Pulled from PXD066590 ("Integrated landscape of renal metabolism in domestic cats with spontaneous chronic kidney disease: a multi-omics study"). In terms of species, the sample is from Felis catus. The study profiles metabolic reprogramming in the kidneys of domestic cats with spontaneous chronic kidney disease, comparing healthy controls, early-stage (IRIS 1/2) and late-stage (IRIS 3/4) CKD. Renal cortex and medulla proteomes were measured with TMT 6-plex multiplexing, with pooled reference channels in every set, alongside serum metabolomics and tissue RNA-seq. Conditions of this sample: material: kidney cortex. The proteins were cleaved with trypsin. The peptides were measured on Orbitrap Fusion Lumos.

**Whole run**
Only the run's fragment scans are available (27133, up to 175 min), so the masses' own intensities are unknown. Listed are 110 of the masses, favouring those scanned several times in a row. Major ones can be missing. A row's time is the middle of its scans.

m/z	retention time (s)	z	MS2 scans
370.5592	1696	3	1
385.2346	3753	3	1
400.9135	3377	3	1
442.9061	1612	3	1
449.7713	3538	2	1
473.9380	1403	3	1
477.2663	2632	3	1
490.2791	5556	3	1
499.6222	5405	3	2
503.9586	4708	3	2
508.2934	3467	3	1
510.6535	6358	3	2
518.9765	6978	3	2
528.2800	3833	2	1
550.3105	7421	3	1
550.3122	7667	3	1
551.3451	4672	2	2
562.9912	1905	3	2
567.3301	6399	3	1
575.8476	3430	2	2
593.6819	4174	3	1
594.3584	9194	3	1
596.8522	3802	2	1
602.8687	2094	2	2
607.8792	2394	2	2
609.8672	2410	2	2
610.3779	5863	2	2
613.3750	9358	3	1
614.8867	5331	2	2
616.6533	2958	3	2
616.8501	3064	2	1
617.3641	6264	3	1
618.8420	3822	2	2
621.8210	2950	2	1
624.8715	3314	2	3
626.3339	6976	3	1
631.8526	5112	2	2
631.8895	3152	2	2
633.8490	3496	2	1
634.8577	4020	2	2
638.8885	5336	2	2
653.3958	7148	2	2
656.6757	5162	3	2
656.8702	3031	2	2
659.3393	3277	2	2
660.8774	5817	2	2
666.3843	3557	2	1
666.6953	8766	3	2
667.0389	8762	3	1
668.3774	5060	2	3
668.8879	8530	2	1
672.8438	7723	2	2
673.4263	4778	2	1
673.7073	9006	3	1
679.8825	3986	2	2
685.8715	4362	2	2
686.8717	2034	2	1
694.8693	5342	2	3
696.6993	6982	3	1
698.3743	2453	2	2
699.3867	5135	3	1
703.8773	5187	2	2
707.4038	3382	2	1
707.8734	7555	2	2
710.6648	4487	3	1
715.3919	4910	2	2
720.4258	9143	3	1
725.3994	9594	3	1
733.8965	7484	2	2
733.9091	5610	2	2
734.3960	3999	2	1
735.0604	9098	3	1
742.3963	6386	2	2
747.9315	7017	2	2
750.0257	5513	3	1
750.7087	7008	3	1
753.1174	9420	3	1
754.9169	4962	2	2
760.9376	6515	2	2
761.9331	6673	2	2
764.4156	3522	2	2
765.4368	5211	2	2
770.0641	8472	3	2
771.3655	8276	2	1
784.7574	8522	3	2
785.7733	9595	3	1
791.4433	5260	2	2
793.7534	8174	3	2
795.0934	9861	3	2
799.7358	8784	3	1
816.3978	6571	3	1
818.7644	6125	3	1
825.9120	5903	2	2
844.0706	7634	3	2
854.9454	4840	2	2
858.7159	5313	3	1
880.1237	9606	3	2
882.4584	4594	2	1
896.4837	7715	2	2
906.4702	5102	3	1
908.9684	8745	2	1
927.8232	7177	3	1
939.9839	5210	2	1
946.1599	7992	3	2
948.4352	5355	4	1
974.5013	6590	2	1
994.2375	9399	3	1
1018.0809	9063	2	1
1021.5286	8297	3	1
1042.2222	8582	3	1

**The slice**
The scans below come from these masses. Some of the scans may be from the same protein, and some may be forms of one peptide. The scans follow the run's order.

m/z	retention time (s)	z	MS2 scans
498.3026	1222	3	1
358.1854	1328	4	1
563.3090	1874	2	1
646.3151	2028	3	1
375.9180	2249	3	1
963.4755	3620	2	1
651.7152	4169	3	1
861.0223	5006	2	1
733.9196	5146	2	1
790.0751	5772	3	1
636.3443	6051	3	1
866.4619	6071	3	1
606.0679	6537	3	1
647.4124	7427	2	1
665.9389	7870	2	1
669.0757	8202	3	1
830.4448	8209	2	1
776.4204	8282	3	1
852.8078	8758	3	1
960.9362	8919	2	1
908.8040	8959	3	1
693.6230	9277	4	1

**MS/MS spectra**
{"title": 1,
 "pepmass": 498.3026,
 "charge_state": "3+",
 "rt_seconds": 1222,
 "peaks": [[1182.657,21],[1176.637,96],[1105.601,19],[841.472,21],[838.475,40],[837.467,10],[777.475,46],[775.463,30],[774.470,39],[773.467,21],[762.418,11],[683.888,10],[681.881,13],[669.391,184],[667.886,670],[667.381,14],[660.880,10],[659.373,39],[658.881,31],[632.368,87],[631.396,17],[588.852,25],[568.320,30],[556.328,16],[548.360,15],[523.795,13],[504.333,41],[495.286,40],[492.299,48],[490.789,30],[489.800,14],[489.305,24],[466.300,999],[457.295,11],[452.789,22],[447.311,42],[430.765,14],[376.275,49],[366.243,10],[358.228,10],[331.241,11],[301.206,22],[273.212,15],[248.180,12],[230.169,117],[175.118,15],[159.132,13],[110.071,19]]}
Leading candidate: [+229.1629]-SGK[+229.1629]EEGAK[+229.1629]
Certainty: very likely, 90%
Protein: Aldehyde dehydrogenase domain-containing protein (ALDH2, A0ABI8ADG5)
Interpreted peaks: 376.275: y1, 447.311: y2, 504.333: y3, 762.418: y5, 588.852: y7++, 366.243: b3++, 430.765: b4++, 495.286: b5++, 523.795: b6++, 492.299: prec-H2O+++, 230.169: intact tag

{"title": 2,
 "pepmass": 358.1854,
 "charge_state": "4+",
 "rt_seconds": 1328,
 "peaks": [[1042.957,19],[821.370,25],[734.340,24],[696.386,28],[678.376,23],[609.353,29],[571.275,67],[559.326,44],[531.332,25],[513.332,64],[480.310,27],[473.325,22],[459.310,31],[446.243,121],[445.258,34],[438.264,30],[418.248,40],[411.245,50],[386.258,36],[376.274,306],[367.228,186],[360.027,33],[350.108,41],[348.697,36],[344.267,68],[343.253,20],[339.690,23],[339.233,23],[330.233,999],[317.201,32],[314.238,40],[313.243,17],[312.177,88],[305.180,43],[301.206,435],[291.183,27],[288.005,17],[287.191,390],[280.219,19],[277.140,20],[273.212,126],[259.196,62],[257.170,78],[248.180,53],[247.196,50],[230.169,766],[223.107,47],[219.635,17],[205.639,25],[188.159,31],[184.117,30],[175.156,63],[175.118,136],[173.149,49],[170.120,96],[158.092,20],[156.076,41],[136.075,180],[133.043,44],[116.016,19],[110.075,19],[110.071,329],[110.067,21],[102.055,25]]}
Leading candidate: [+229.1629]-HLESYC[+57.0215]VHR
Certainty: near certain, 99%
Protein: NADH dehydrogenase [ubiquinone] 1 beta subcomplex subunit 9 (NDUFB9, A0ABI7YNV7)
Interpreted peaks: 175.118: y1, 312.177: y2, 411.245: y3, 571.275: y4, 734.340: y5, 821.370: y6, 367.228: b1, 184.117: b1++, 480.310: b2, 609.353: b3, 305.180: b3++, 696.386: b4, 348.697: b4++, 158.092: y1-NH3, 678.376: b4-H2O, 339.690: b4-H2O++, 339.233: a1, 102.055: E immonium, 110.071: H immonium, 133.043: C(cam) immonium, 136.075: Y immonium, 230.169: intact tag

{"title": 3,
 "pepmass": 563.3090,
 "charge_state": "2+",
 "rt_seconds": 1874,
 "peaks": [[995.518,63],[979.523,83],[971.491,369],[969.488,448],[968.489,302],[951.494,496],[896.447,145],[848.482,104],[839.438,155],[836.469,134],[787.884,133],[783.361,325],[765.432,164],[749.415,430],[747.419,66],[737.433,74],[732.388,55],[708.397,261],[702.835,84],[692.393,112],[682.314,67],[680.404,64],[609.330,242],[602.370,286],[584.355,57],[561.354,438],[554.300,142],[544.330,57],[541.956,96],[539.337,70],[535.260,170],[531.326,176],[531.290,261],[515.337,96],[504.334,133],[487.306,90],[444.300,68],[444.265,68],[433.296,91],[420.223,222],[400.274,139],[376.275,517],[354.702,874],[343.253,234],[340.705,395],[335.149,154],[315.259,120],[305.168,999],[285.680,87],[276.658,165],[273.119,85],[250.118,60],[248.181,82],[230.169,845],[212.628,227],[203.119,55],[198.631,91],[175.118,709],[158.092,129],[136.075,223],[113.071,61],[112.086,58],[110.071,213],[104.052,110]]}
Leading candidate: [+229.1629]-ITASYADR
Certainty: near certain, 99%
Protein: Junctional adhesion molecule A (F11R, Q2WGK2)
Interpreted peaks: 175.118: y1, 682.314: y6, 783.361: y7, 343.253: b1, 444.300: b2, 515.337: b3, 602.370: b4, 765.432: b5, 836.469: b6, 951.494: b7, 158.092: y1-NH3, 273.119: y2-NH3, 584.355: b4-H2O, 747.419: b5-H2O, 315.259: a1, 737.433: a5, 554.300: prec-H2O++, 112.086: R-NH3 immonium, 136.075: Y immonium, 230.169: intact tag

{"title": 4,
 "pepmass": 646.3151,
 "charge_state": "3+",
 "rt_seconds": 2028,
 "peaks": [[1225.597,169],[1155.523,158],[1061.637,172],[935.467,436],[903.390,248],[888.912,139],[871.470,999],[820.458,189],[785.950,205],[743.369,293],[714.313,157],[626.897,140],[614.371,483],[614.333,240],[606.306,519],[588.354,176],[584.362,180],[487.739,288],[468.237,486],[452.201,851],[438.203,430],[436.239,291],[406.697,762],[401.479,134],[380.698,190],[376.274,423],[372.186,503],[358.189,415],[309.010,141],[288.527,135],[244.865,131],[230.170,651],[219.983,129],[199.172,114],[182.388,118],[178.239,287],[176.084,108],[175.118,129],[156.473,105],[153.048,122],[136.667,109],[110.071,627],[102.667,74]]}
Leading candidate: [+229.1629]-GDGFHC[+57.0215]VPGEM[+15.9949]EK[+229.1629]
Certainty: very likely, 90%
Protein: Nidogen 1 (NID1, A0ABI7YTU5)
Interpreted peaks: 376.274: y1, 935.467: y6, 468.237: y6++, 606.306: b4, 743.369: b5, 372.186: b5++, 903.390: b6, 452.201: b6++, 588.354: y3-CH4SO, 871.470: y6-CH4SO, 436.239: y6-CH4SO++, 110.071: H immonium, 230.170: intact tag

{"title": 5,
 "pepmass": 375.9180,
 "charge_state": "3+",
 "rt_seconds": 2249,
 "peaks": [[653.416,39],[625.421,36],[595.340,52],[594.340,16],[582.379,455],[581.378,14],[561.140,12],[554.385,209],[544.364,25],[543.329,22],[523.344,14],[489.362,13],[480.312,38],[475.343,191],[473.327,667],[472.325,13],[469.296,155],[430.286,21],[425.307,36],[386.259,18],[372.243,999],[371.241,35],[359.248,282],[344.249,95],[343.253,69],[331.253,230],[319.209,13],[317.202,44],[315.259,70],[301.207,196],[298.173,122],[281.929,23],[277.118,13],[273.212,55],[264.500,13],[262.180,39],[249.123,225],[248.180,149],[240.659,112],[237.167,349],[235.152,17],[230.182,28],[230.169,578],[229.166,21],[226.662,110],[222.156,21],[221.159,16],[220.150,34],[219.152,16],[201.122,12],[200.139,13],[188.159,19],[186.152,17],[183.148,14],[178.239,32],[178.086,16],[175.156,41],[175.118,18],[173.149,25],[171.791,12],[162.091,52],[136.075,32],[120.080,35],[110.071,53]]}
Leading candidate: [+229.1629]-AAPLAPK[+229.1629]
Certainty: very likely, 95%
Protein: SOGA coiled-coil domain-containing protein (MTCL3, A0ABI7XHH6)
Interpreted peaks: 473.327: y2, 237.167: y2++, 544.364: y3, 301.207: b1, 372.243: b2, 469.296: b3, 582.379: b4, 653.416: b5, 359.248: y1-NH3, 273.212: a1, 344.249: a2, 554.385: a4, 625.421: a5, 230.169: intact tag

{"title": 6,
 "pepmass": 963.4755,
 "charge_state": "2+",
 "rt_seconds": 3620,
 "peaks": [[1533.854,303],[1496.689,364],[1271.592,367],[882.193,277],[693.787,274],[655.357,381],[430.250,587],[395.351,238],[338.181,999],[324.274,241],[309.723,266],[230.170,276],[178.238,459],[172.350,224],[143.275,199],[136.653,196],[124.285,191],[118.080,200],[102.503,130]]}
Leading candidate: [+229.1629]-AEPQPTYSVEAADYR
Certainty: toss-up, 60%
Protein: SH3 domain-containing protein (CTTN, A0ABI8AHD7), if the peptide is right
Interpreted peaks: 338.181: y2, 1271.592: y11, 1496.689: y13, 430.250: b2, 655.357: b4, 230.170: intact tag

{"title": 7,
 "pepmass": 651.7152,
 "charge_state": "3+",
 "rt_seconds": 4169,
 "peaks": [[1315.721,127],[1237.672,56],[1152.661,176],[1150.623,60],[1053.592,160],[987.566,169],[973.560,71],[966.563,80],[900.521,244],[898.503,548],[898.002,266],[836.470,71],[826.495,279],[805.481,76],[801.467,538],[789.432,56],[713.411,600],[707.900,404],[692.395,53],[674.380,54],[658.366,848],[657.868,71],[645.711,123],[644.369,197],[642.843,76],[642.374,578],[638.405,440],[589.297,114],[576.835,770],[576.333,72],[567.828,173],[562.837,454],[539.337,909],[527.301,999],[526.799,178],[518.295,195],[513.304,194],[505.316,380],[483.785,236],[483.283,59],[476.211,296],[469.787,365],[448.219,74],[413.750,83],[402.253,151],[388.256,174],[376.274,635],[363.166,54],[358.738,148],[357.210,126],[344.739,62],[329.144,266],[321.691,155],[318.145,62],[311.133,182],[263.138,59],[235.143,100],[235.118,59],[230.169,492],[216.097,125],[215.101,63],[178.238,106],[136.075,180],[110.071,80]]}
Leading candidate: [+229.1629]-K[+229.1629]ESYSVYVYK[+229.1629]
Certainty: near certain, 99%
Protein: Histone H2B (A0ABI7YTG2)
Interpreted peaks: 376.274: y1, 539.337: y2, 638.405: y3, 801.467: y4, 987.566: y6, 1150.623: y7, 1237.672: y8, 358.738: b2++, 402.253: b3++, 966.563: b4, 483.785: b4++, 1053.592: b5, 527.301: b5++, 1152.661: b6, 576.835: b6++, 1315.721: b7, 658.366: b7++, 707.900: b8++, 789.432: b9++, 518.295: b5-H2O++, 567.828: b6-H2O++, 645.711: prec-H2O+++, 235.143: int(VY-CO), 263.138: int(VY), 136.075: Y immonium, 230.169: intact tag

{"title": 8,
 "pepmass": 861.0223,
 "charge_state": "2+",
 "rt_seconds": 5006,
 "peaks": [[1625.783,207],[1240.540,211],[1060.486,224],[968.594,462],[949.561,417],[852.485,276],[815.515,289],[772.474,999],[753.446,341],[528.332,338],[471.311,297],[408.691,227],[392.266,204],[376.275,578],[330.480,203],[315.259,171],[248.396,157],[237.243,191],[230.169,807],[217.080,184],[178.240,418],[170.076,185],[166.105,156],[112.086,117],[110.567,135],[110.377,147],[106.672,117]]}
Leading candidate: [+229.1629]-IQGPQPVPGEIK[+229.1629]
Certainty: very likely, 90%
Protein: Mitochondrial 2-oxodicarboxylate carrier (SLC25A21, A0ABI7X4Q2)
Interpreted peaks: 376.275: y1, 772.474: y5, 968.594: y7, 471.311: b2, 528.332: b3, 753.446: b5, 949.561: b7, 315.259: a1, 230.169: intact tag

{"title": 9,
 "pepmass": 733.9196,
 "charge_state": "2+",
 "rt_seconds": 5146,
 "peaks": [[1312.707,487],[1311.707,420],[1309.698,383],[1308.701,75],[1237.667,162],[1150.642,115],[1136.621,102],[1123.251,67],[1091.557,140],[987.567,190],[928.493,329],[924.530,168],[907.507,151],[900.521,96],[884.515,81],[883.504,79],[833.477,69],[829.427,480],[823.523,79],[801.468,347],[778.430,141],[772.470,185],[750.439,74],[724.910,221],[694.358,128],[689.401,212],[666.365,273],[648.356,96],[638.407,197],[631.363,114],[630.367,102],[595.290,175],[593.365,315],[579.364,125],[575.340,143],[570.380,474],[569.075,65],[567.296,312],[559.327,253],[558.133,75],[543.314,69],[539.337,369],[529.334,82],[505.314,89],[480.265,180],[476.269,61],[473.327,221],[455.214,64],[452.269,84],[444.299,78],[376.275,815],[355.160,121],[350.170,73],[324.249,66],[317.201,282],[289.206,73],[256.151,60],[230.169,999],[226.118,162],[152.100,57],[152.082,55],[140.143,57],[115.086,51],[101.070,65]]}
Compared with scan 7, this peptide measures about 486.30 Da lighter. Recurring here: scan 7's y1, y2, y3, y4 and y6. Moved by the same mass: scan 7's b4 to 480.265 (b2 here), b5 to 567.296 (b3 here), b6 to 666.365 (b4 here), b7 to 829.427 (b5 here).
Leading candidate: [+229.1629]-SYSVYVYK[+229.1629]
Certainty: near certain, 99%
Protein: Histone H2B (A0ABI7YTG2)
Interpreted peaks: 376.275: y1, 539.337: y2, 638.407: y3, 801.468: y4, 987.567: y6, 317.201: b1, 480.265: b2, 567.296: b3, 666.365: b4, 829.427: b5, 928.493: b6, 1091.557: b7, 883.504: y5-NH3, 648.356: b4-H2O, 289.206: a1, 452.269: a2, 724.910: prec-H2O++, 350.170: int(YSV), 230.169: intact tag, 884.515: y5-NH3 isotope

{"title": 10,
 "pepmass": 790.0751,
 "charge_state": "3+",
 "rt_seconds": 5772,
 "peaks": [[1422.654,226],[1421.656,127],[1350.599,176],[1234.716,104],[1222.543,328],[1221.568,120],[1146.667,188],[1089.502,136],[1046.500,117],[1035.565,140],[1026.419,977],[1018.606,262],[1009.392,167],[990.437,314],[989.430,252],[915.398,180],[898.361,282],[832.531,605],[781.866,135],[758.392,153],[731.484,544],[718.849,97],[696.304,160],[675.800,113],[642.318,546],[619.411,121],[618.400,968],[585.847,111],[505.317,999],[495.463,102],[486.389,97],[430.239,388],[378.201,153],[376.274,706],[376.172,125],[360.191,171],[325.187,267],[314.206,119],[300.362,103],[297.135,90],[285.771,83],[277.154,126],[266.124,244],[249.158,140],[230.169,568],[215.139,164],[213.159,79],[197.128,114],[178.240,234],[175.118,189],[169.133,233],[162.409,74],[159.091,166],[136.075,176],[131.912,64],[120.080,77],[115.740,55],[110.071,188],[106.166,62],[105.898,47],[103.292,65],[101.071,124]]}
Leading candidate: HQQSTNSDQPVQWTLLEK[+229.1629]
Certainty: near certain, 99%
Protein: CD99 molecule (Xg blood group) (CD99, A0ABI7VVC1)
Interpreted peaks: 376.274: y1, 505.317: y2, 618.400: y3, 731.484: y4, 832.531: y5, 1018.606: y6, 1146.667: y7, 266.124: b2, 696.304: b6, 898.361: b8, 1026.419: b9, 1222.543: b11, 1350.599: b12, 675.800: b12++, 376.172: b3-H2O, 1009.392: b9-NH3, 169.133: int(PV-CO), 197.128: int(PV), 215.139: int(TL), 325.187: int(QPV), 101.071: Q immonium, 110.071: H immonium, 159.091: W immonium, 230.169: intact tag, 619.411: y3 isotope

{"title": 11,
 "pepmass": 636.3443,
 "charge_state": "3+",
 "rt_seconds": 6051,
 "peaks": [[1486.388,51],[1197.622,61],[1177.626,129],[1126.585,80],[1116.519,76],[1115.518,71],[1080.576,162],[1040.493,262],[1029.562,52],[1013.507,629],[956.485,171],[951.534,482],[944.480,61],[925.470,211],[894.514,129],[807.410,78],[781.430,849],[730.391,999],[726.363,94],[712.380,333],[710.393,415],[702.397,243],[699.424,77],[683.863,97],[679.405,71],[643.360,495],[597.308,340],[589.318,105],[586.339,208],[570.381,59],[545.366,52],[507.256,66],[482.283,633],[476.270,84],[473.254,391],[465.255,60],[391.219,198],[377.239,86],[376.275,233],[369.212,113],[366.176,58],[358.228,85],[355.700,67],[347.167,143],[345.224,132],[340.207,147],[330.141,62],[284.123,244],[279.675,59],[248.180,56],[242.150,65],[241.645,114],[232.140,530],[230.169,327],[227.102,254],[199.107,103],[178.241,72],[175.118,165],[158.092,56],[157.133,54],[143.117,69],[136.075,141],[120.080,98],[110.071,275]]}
Leading candidate: [+229.1629]-QDLGSPEGIALDHLGR
Certainty: near certain, 99%
Protein: Nidogen 1 (NID1, A0ABI7YTU5)
Interpreted peaks: 175.118: y1, 232.140: y2, 345.224: y3, 482.283: y4, 241.645: y4++, 597.308: y5, 710.393: y6, 355.700: y6++, 781.430: y7, 391.219: y7++, 894.514: y8, 951.534: y9, 476.270: y9++, 1080.576: y10, 1177.626: y11, 589.318: y11++, 358.228: b1, 473.254: b2, 586.339: b3, 643.360: b4, 730.391: b5, 956.485: b7, 1013.507: b8, 1126.585: b9, 1197.622: b10, 158.092: y1-NH3, 465.255: y4-NH3, 712.380: b5-H2O, 702.397: a5, 199.107: int(PE-CO), 227.102: int(PE), 242.150: int(GIA), 284.123: int(PEG), 366.176: int(LDH), 110.071: H immonium, 230.169: intact tag

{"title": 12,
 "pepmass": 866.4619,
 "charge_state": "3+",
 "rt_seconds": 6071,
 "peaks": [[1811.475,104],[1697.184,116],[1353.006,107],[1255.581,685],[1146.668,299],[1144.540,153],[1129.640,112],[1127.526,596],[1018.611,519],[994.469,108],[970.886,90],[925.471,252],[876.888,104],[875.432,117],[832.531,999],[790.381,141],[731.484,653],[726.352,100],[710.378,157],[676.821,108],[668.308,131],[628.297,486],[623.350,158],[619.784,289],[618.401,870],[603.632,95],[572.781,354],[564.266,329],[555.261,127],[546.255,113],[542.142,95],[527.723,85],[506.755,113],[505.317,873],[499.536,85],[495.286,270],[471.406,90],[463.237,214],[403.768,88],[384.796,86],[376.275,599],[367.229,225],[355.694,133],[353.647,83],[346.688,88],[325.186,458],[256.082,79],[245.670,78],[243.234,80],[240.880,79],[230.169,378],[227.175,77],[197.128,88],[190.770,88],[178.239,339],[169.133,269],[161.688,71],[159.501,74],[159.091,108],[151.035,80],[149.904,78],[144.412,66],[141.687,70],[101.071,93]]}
Compared with scan 10, this peptide measures about 229.16 Da heavier. The peaks in common include scan 10's y1, y2, y3, y4, y5, y6 and y7. Moved by the same mass, divided by the ion's charge: that scan's b2 to 495.286, b6 to 925.471, b8 to 1127.526, b9 to 1255.581, b12++ to 790.381.
Leading candidate: [+229.1629]-HQQSTNSDQPVQWTLLEK[+229.1629]
Certainty: near certain, 99%
Protein: CD99 molecule (Xg blood group) (CD99, A0ABI7VVC1)
Interpreted peaks: 376.275: y1, 505.317: y2, 618.401: y3, 731.484: y4, 832.531: y5, 1018.611: y6, 1146.668: y7, 367.229: b1, 495.286: b2, 623.350: b3, 710.378: b4, 355.694: b4++, 925.471: b6, 463.237: b6++, 506.755: b7++, 1127.526: b8, 564.266: b8++, 1255.581: b9, 628.297: b9++, 676.821: b10++, 726.352: b11++, 790.381: b12++, 1129.640: y7-NH3, 346.688: b4-H2O++, 555.261: b8-H2O++, 619.784: b9-NH3++, 668.308: b10-NH3++, 169.133: int(PV-CO), 197.128: int(PV), 227.175: int(LL), 325.186: int(QPV), 101.071: Q immonium, 159.091: W immonium, 230.169: intact tag

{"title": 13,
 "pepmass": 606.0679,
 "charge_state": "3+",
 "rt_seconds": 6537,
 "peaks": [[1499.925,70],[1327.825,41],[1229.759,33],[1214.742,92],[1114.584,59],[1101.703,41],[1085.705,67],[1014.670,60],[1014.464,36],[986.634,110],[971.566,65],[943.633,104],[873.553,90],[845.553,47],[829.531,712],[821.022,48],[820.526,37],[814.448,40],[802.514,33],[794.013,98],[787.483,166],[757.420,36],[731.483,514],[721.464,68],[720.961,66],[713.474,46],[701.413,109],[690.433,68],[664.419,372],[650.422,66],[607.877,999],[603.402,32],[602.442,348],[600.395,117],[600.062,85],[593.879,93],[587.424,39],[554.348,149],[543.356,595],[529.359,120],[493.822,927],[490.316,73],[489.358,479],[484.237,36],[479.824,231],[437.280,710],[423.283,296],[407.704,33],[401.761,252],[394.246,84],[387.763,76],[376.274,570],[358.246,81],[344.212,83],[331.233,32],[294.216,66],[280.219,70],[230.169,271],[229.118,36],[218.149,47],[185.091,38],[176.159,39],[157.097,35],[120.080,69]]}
Leading candidate: [+229.1629]-K[+229.1629]QSALVELLK[+229.1629]
Certainty: near certain, 99%
Protein: Albumin (ALB, P49064)
Interpreted peaks: 376.274: y1, 489.358: y2, 602.442: y3, 731.483: y4, 943.633: y6, 1014.670: y7, 1101.703: y8, 1229.759: y9, 587.424: b1, 294.216: b1++, 358.246: b2++, 802.514: b3, 401.761: b3++, 873.553: b4, 437.280: b4++, 986.634: b5, 493.822: b5++, 1085.705: b6, 543.356: b6++, 1214.742: b7, 607.877: b7++, 1327.825: b8, 664.419: b8++, 720.961: b9++, 713.474: y4-H2O, 845.553: a4, 600.062: prec-H2O+++, 600.395: prec-NH3+++, 229.118: int(VE), 230.169: intact tag, 721.464: b9++ isotope

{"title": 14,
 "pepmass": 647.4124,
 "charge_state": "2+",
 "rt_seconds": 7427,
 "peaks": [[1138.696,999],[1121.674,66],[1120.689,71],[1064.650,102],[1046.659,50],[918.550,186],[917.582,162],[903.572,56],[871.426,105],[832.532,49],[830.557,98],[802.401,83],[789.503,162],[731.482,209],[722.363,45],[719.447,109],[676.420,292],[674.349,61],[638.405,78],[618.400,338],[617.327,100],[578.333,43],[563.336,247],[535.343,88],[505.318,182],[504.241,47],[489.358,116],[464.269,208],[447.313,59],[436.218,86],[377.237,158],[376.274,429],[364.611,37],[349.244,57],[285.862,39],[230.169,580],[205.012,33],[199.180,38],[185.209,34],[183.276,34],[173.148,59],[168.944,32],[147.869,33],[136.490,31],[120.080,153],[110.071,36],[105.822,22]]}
Leading candidate: [+229.1629]-VFSLIEK[+229.1629]
Certainty: toss-up, 40%
Other possibilities: [+229.1629]-VFSLLEK[+229.1629] [toss-up, 40%]; [+229.1629]-FVSLIEK[+229.1629] [long shot, 10%]
Protein: WD repeat domain 19 (WDR19, A0ABI7Z9H6)
Interpreted peaks for the leading candidate: 376.274: y1, 505.318: y2, 618.400: y3, 731.482: y4, 563.336: b3, 676.420: b4, 789.503: b5, 918.550: b6, 535.343: a3, 638.405: prec-H2O++, 120.080: F immonium, 230.169: intact tag
Further peaks fit a co-eluting peptide: [+229.1629]-NC[+57.0215]IGQSFALTEIK[+229.1629] (3+), giving 489.358: y2, 504.241: b2, 617.327: b3, 674.349: b4, 719.447: y4, 802.401: b5, 832.532: y5, 903.572: y6

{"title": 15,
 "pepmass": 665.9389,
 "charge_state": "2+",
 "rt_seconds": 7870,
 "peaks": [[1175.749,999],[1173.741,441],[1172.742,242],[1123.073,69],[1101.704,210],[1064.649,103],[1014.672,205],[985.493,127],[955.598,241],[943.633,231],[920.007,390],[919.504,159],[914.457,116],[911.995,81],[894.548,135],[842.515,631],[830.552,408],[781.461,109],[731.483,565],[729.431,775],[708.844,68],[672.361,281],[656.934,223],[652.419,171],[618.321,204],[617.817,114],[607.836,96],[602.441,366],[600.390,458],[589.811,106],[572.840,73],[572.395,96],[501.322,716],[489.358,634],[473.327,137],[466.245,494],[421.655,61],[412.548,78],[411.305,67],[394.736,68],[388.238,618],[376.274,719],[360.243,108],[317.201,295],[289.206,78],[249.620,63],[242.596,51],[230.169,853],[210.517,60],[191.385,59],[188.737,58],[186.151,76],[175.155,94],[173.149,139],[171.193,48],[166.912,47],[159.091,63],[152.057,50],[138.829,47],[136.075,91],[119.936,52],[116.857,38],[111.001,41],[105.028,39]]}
Relative to scan 13, the neutral mass is about 485.32 Da lighter. Shared peaks include that scan's y1, y2, y3, y4, y6 and y7. Moved by the same mass: scan 13's b3 to 317.201 (b1 here), b4 to 388.238 (b2 here), b5 to 501.322 (b3 here), b6 to 600.390 (b4 here), b7 to 729.431 (b5 here).
Leading candidate: [+229.1629]-SALVELLK[+229.1629]
Certainty: near certain, 99%
Protein: Albumin (ALB, P49064)
Interpreted peaks: 376.274: y1, 489.358: y2, 602.441: y3, 731.483: y4, 830.552: y5, 943.633: y6, 1014.672: y7, 317.201: b1, 388.238: b2, 501.322: b3, 600.390: b4, 729.431: b5, 842.515: b6, 955.598: b7, 289.206: a1, 360.243: a2, 473.327: a3, 572.395: a4, 656.934: prec-H2O++, 230.169: intact tag

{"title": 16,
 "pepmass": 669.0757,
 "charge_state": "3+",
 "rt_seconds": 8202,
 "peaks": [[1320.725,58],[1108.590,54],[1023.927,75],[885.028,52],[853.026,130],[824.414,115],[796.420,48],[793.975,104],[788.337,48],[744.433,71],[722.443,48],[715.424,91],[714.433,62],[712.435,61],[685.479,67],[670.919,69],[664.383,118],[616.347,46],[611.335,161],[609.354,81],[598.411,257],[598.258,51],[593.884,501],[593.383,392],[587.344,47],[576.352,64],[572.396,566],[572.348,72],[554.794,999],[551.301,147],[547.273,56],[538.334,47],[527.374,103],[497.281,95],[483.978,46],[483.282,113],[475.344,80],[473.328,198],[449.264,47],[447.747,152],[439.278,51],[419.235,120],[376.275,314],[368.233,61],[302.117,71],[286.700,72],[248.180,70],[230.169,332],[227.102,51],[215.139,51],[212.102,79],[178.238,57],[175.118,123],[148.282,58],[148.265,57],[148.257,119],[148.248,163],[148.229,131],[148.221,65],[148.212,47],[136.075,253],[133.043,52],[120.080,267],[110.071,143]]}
Leading candidate: [+229.1629]-LEHIDGVDLVIPVK[+229.1629]
Certainty: near certain, 99%
Protein: Pseudouridine synthase RsuA/RluA-like domain-containing protein (RPUSD3, A0ABI7WZ21)
Interpreted peaks: 376.275: y1, 475.344: y2, 572.396: y3, 286.700: y3++, 685.479: y4, 609.354: b3, 722.443: b4, 419.235: b5++, 447.747: b6++, 497.281: b7++, 1108.590: b8, 554.794: b8++, 611.335: b9++, 1320.725: b10, 110.071: H immonium, 230.169: intact tag

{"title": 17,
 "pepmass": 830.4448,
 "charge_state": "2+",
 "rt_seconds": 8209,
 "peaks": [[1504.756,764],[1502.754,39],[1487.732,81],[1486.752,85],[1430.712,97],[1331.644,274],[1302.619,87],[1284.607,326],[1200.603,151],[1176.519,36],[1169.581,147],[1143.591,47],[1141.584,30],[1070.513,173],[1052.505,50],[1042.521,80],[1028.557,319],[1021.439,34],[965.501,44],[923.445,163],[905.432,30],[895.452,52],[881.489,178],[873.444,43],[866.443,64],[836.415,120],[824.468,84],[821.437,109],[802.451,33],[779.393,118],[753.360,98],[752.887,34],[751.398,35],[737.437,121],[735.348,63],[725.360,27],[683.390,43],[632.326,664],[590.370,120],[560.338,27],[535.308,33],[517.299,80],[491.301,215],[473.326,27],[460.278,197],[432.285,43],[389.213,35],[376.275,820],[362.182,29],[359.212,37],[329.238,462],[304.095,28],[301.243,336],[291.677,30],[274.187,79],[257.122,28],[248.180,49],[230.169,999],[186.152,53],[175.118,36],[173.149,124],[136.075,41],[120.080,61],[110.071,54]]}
Leading candidate: [+229.1629]-VMGDFGSFVDK[+229.1629]
Certainty: near certain, 99%
Protein: Albumin (ALB, P49064)
Interpreted peaks: 376.275: y1, 491.301: y2, 590.370: y3, 737.437: y4, 824.468: y5, 881.489: y6, 1028.557: y7, 1143.591: y8, 1200.603: y9, 1331.644: y10, 329.238: b1, 460.278: b2, 517.299: b3, 632.326: b4, 779.393: b5, 836.415: b6, 923.445: b7, 1070.513: b8, 1169.581: b9, 1284.607: b10, 905.432: b7-H2O, 1052.505: b8-H2O, 301.243: a1, 432.285: a2, 751.398: a5, 895.452: a7, 1042.521: a8, 1141.584: a9, 821.437: prec-H2O++, 304.095: int(MGD), 120.080: F immonium, 230.169: intact tag

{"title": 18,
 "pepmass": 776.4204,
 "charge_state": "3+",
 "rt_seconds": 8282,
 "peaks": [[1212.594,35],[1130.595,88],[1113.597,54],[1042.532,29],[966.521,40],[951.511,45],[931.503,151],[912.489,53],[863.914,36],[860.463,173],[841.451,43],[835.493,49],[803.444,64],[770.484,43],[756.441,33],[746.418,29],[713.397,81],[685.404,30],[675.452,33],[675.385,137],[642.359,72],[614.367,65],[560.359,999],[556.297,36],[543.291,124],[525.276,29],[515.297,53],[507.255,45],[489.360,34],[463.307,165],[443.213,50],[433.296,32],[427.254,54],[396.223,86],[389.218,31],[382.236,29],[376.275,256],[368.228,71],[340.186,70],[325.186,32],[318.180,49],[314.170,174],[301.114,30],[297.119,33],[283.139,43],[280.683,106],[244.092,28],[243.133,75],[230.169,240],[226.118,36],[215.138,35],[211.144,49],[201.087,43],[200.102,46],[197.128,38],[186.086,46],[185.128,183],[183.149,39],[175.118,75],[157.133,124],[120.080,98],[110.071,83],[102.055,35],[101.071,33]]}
Leading candidate: ALELEPGAGLFVAQAGGADPSK[+229.1629]
Certainty: near certain, 99%
Protein: Thrombospondin-like N-terminal domain-containing protein (COL18A1, A0ABI7ZPG2)
Interpreted peaks: 376.275: y1, 463.307: y2, 560.359: y3, 280.683: y3++, 675.385: y4, 746.418: y5, 803.444: y6, 860.463: y7, 931.503: y8, 1130.595: y10, 185.128: b2, 314.170: b3, 427.254: b4, 556.297: b5, 951.511: b10, 1042.532: y9-NH3, 157.133: a2, 186.086: int(GAG), 200.102: int(AQ), 215.138: int(LE-CO), 226.118: int(PGA), 243.133: int(LE), 244.092: int(GAD), 283.139: int(PGAG), 301.114: int(GGAD), 318.180: int(GLF), 340.186: int(LEP), 389.218: int(AGLF), 396.223: int(PGAGL), 543.291: int(PGAGLF), 101.071: Q immonium, 102.055: E immonium, 120.080: F immonium, 230.169: intact tag

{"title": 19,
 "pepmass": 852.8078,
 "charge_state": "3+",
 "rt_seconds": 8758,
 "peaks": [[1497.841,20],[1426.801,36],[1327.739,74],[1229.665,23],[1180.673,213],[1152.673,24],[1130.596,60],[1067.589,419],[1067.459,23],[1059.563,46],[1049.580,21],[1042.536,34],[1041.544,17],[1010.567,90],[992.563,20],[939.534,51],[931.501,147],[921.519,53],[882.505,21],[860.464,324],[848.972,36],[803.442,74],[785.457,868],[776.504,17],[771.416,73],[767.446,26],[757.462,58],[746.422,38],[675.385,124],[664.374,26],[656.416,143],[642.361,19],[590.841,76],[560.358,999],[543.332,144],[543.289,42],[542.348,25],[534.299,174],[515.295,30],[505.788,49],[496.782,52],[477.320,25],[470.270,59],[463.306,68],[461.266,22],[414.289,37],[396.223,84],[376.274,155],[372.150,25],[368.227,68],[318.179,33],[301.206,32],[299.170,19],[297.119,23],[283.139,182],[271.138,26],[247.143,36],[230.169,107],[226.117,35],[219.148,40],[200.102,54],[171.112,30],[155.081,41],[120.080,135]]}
Compared with scan 18, this peptide measures about 229.16 Da heavier. Shared peaks include that scan's y2, y3, y4, y5, y6, y7, y8 and y10. Moved by the same mass: scan 18's b2 to 414.289, b3 to 543.332, b4 to 656.416, b5 to 785.457, b10 to 1180.673.
Leading candidate: [+229.1629]-ALELEPGAGLFVAQAGGADPSK[+229.1629]
Certainty: near certain, 99%
Protein: Thrombospondin-like N-terminal domain-containing protein (COL18A1, A0ABI7ZPG2)
Interpreted peaks: 376.274: y1, 463.306: y2, 560.358: y3, 675.385: y4, 746.422: y5, 803.442: y6, 860.464: y7, 931.501: y8, 1059.563: y9, 1130.596: y10, 1229.665: y11, 301.206: b1, 414.289: b2, 543.332: b3, 656.416: b4, 785.457: b5, 882.505: b6, 939.534: b7, 1010.567: b8, 1067.589: b9, 1180.673: b10, 1327.739: b11, 1426.801: b12, 1497.841: b13, 542.348: y3-H2O, 1041.544: y9-H2O, 1042.536: y9-NH3, 767.446: b5-H2O, 921.519: b7-H2O, 992.563: b8-H2O, 1049.580: b9-H2O, 757.462: a5, 1152.673: a10, 155.081: int(PG), 171.112: int(GL), 200.102: int(AQ), 219.148: int(FV-CO), 226.117: int(PGA), 247.143: int(FV), 271.138: int(AQA), 283.139: int(PGAG), 299.170: int(VAQ), 318.179: int(GLF), 396.223: int(PGAGL), 543.289: int(PGAGLF), 120.080: F immonium, 230.169: intact tag

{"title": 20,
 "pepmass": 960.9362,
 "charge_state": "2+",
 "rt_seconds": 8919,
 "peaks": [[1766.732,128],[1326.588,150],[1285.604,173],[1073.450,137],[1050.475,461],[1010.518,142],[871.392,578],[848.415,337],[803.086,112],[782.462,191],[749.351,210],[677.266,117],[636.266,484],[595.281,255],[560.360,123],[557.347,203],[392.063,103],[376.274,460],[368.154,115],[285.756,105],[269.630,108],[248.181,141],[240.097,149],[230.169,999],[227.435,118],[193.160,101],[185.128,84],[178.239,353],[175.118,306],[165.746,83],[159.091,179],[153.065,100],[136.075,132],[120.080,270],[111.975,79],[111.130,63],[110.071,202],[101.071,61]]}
Leading candidate: [+229.1629]-MC[+57.0215]DLVSDFEGFSER
Certainty: very likely, 90%
Protein: Adenylosuccinate synthetase isozyme 2 (ADSS2, A0ABI7WL55)
Interpreted peaks: 175.118: y1, 595.281: y5, 871.392: y7, 1073.450: y9, 1285.604: y11, 636.266: b3, 749.351: b4, 848.415: b5, 1050.475: b7, 1326.588: b9, 120.080: F immonium, 230.169: intact tag

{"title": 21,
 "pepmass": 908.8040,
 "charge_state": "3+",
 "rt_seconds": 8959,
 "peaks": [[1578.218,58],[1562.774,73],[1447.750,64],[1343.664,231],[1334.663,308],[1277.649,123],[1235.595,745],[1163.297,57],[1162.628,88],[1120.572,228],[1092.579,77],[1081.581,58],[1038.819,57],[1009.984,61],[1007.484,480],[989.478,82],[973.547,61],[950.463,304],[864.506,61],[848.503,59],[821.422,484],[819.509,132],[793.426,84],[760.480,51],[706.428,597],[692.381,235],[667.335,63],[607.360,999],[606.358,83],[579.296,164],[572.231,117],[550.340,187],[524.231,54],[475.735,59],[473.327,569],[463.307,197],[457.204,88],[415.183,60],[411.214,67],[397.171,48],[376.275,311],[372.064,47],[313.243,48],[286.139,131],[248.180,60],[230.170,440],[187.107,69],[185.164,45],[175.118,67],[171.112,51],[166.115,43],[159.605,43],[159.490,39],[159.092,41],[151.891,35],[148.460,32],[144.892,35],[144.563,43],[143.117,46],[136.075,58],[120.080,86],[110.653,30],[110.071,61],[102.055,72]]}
Leading candidate: [+229.1629]-YGELEEGIDVLDGDGNLVGSSK[+229.1629]
Certainty: near certain, 99%
Protein: Sidoreflexin (SFXN5, A0ABI7XKP7)
Interpreted peaks: 376.275: y1, 463.307: y2, 550.340: y3, 607.360: y4, 706.428: y5, 819.509: y6, 1162.628: y10, 1277.649: y11, 579.296: b3, 692.381: b4, 821.422: b5, 950.463: b6, 1007.484: b7, 1120.572: b8, 1235.595: b9, 1334.663: b10, 1447.750: b11, 1562.774: b12, 973.547: y8-NH3, 989.478: b7-H2O, 793.426: a5, 1092.579: a8, 143.117: int(GI-CO), 171.112: int(GI), 286.139: int(GID), 415.183: int(EGID), 102.055: E immonium, 136.075: Y immonium, 230.170: intact tag

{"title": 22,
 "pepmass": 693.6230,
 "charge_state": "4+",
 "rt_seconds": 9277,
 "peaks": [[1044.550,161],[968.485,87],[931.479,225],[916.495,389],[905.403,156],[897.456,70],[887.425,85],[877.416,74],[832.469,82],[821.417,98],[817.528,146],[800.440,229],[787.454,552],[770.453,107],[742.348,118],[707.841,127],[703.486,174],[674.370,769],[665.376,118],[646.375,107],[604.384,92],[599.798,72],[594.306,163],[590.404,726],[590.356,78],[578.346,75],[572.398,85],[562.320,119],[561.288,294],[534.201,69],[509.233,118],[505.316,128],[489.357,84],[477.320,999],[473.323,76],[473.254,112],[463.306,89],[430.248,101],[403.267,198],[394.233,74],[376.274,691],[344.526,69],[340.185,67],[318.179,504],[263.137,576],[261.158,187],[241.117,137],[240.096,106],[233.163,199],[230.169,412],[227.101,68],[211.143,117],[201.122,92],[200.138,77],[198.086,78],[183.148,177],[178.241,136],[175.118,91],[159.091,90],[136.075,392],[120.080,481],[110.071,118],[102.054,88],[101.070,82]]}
Leading candidate: [+229.1629]-AEMLIEQNTDGVNFYNILTK[+229.1629]
Certainty: near certain, 99%
Protein: Carboxypeptidase (SCPEP1, A0ABI7ZWC6)
Interpreted peaks: 376.274: y1, 477.320: y2, 590.404: y3, 703.486: y4, 817.528: y5, 430.248: b2, 561.288: b3, 674.370: b4, 787.454: b5, 916.495: b6, 1044.550: b7, 572.398: y3-H2O, 646.375: a4, 101.070: Q immonium, 102.054: E immonium, 120.080: F immonium, 136.075: Y immonium, 230.169: intact tag

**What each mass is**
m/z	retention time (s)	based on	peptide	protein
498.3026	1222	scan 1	[+229.1629]-SGK[+229.1629]EEGAK[+229.1629]	ALDH2
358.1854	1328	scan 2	[+229.1629]-HLESYC[+57.0215]VHR	NDUFB9
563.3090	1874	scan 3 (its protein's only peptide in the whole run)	[+229.1629]-ITASYADR	F11R (rests on one peptide)
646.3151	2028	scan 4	[+229.1629]-GDGFHC[+57.0215]VPGEM[+15.9949]EK[+229.1629]	NID1
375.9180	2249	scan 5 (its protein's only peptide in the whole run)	[+229.1629]-AAPLAPK[+229.1629]	MTCL3 (rests on one peptide)
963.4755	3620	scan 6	[+229.1629]-AEPQPTYSVEAADYR (uncertain)	CTTN, if the peptide is right
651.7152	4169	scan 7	[+229.1629]-K[+229.1629]ESYSVYVYK[+229.1629]	Histone H2B (A0ABI7YTG2)
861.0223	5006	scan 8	[+229.1629]-IQGPQPVPGEIK[+229.1629]	SLC25A21
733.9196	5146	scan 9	[+229.1629]-SYSVYVYK[+229.1629]	Histone H2B (A0ABI7YTG2)
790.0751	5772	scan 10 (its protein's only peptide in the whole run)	HQQSTNSDQPVQWTLLEK[+229.1629]	CD99 (rests on one peptide)
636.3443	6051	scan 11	[+229.1629]-QDLGSPEGIALDHLGR	NID1
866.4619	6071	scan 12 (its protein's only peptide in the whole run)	[+229.1629]-HQQSTNSDQPVQWTLLEK[+229.1629]	CD99 (rests on one peptide)
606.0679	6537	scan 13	[+229.1629]-K[+229.1629]QSALVELLK[+229.1629]	ALB
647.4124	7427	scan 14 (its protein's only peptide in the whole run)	[+229.1629]-VFSLIEK[+229.1629] (I or L uncertain)	WDR19 (rests on one peptide)
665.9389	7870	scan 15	[+229.1629]-SALVELLK[+229.1629]	ALB
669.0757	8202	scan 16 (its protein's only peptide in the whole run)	[+229.1629]-LEHIDGVDLVIPVK[+229.1629]	RPUSD3 (rests on one peptide)
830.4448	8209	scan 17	[+229.1629]-VMGDFGSFVDK[+229.1629]	ALB
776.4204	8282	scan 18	ALELEPGAGLFVAQAGGADPSK[+229.1629]	COL18A1
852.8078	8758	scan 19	[+229.1629]-ALELEPGAGLFVAQAGGADPSK[+229.1629]	COL18A1
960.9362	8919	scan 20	[+229.1629]-MC[+57.0215]DLVSDFEGFSER	ADSS2
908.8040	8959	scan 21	[+229.1629]-YGELEEGIDVLDGDGNLVGSSK[+229.1629]	SFXN5
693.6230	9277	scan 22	[+229.1629]-AEMLIEQNTDGVNFYNILTK[+229.1629]	SCPEP1

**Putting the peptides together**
- Scans 4 and 11: 2 peptides of Nidogen 1 (NID1, A0ABI7YTU5). These scans cover residues 834-846 and 1015-1030 of its 1267 residues.
- Scans 7 and 9: 2 peptides of Histone H2B (A0ABI7YTG2). These scans cover residues 35-44 of its 180 residues.
- Scans 13, 15 and 17: 3 peptides of Albumin (ALB, P49064). These scans cover residues 549-558 and 571-581 of its 608 residues.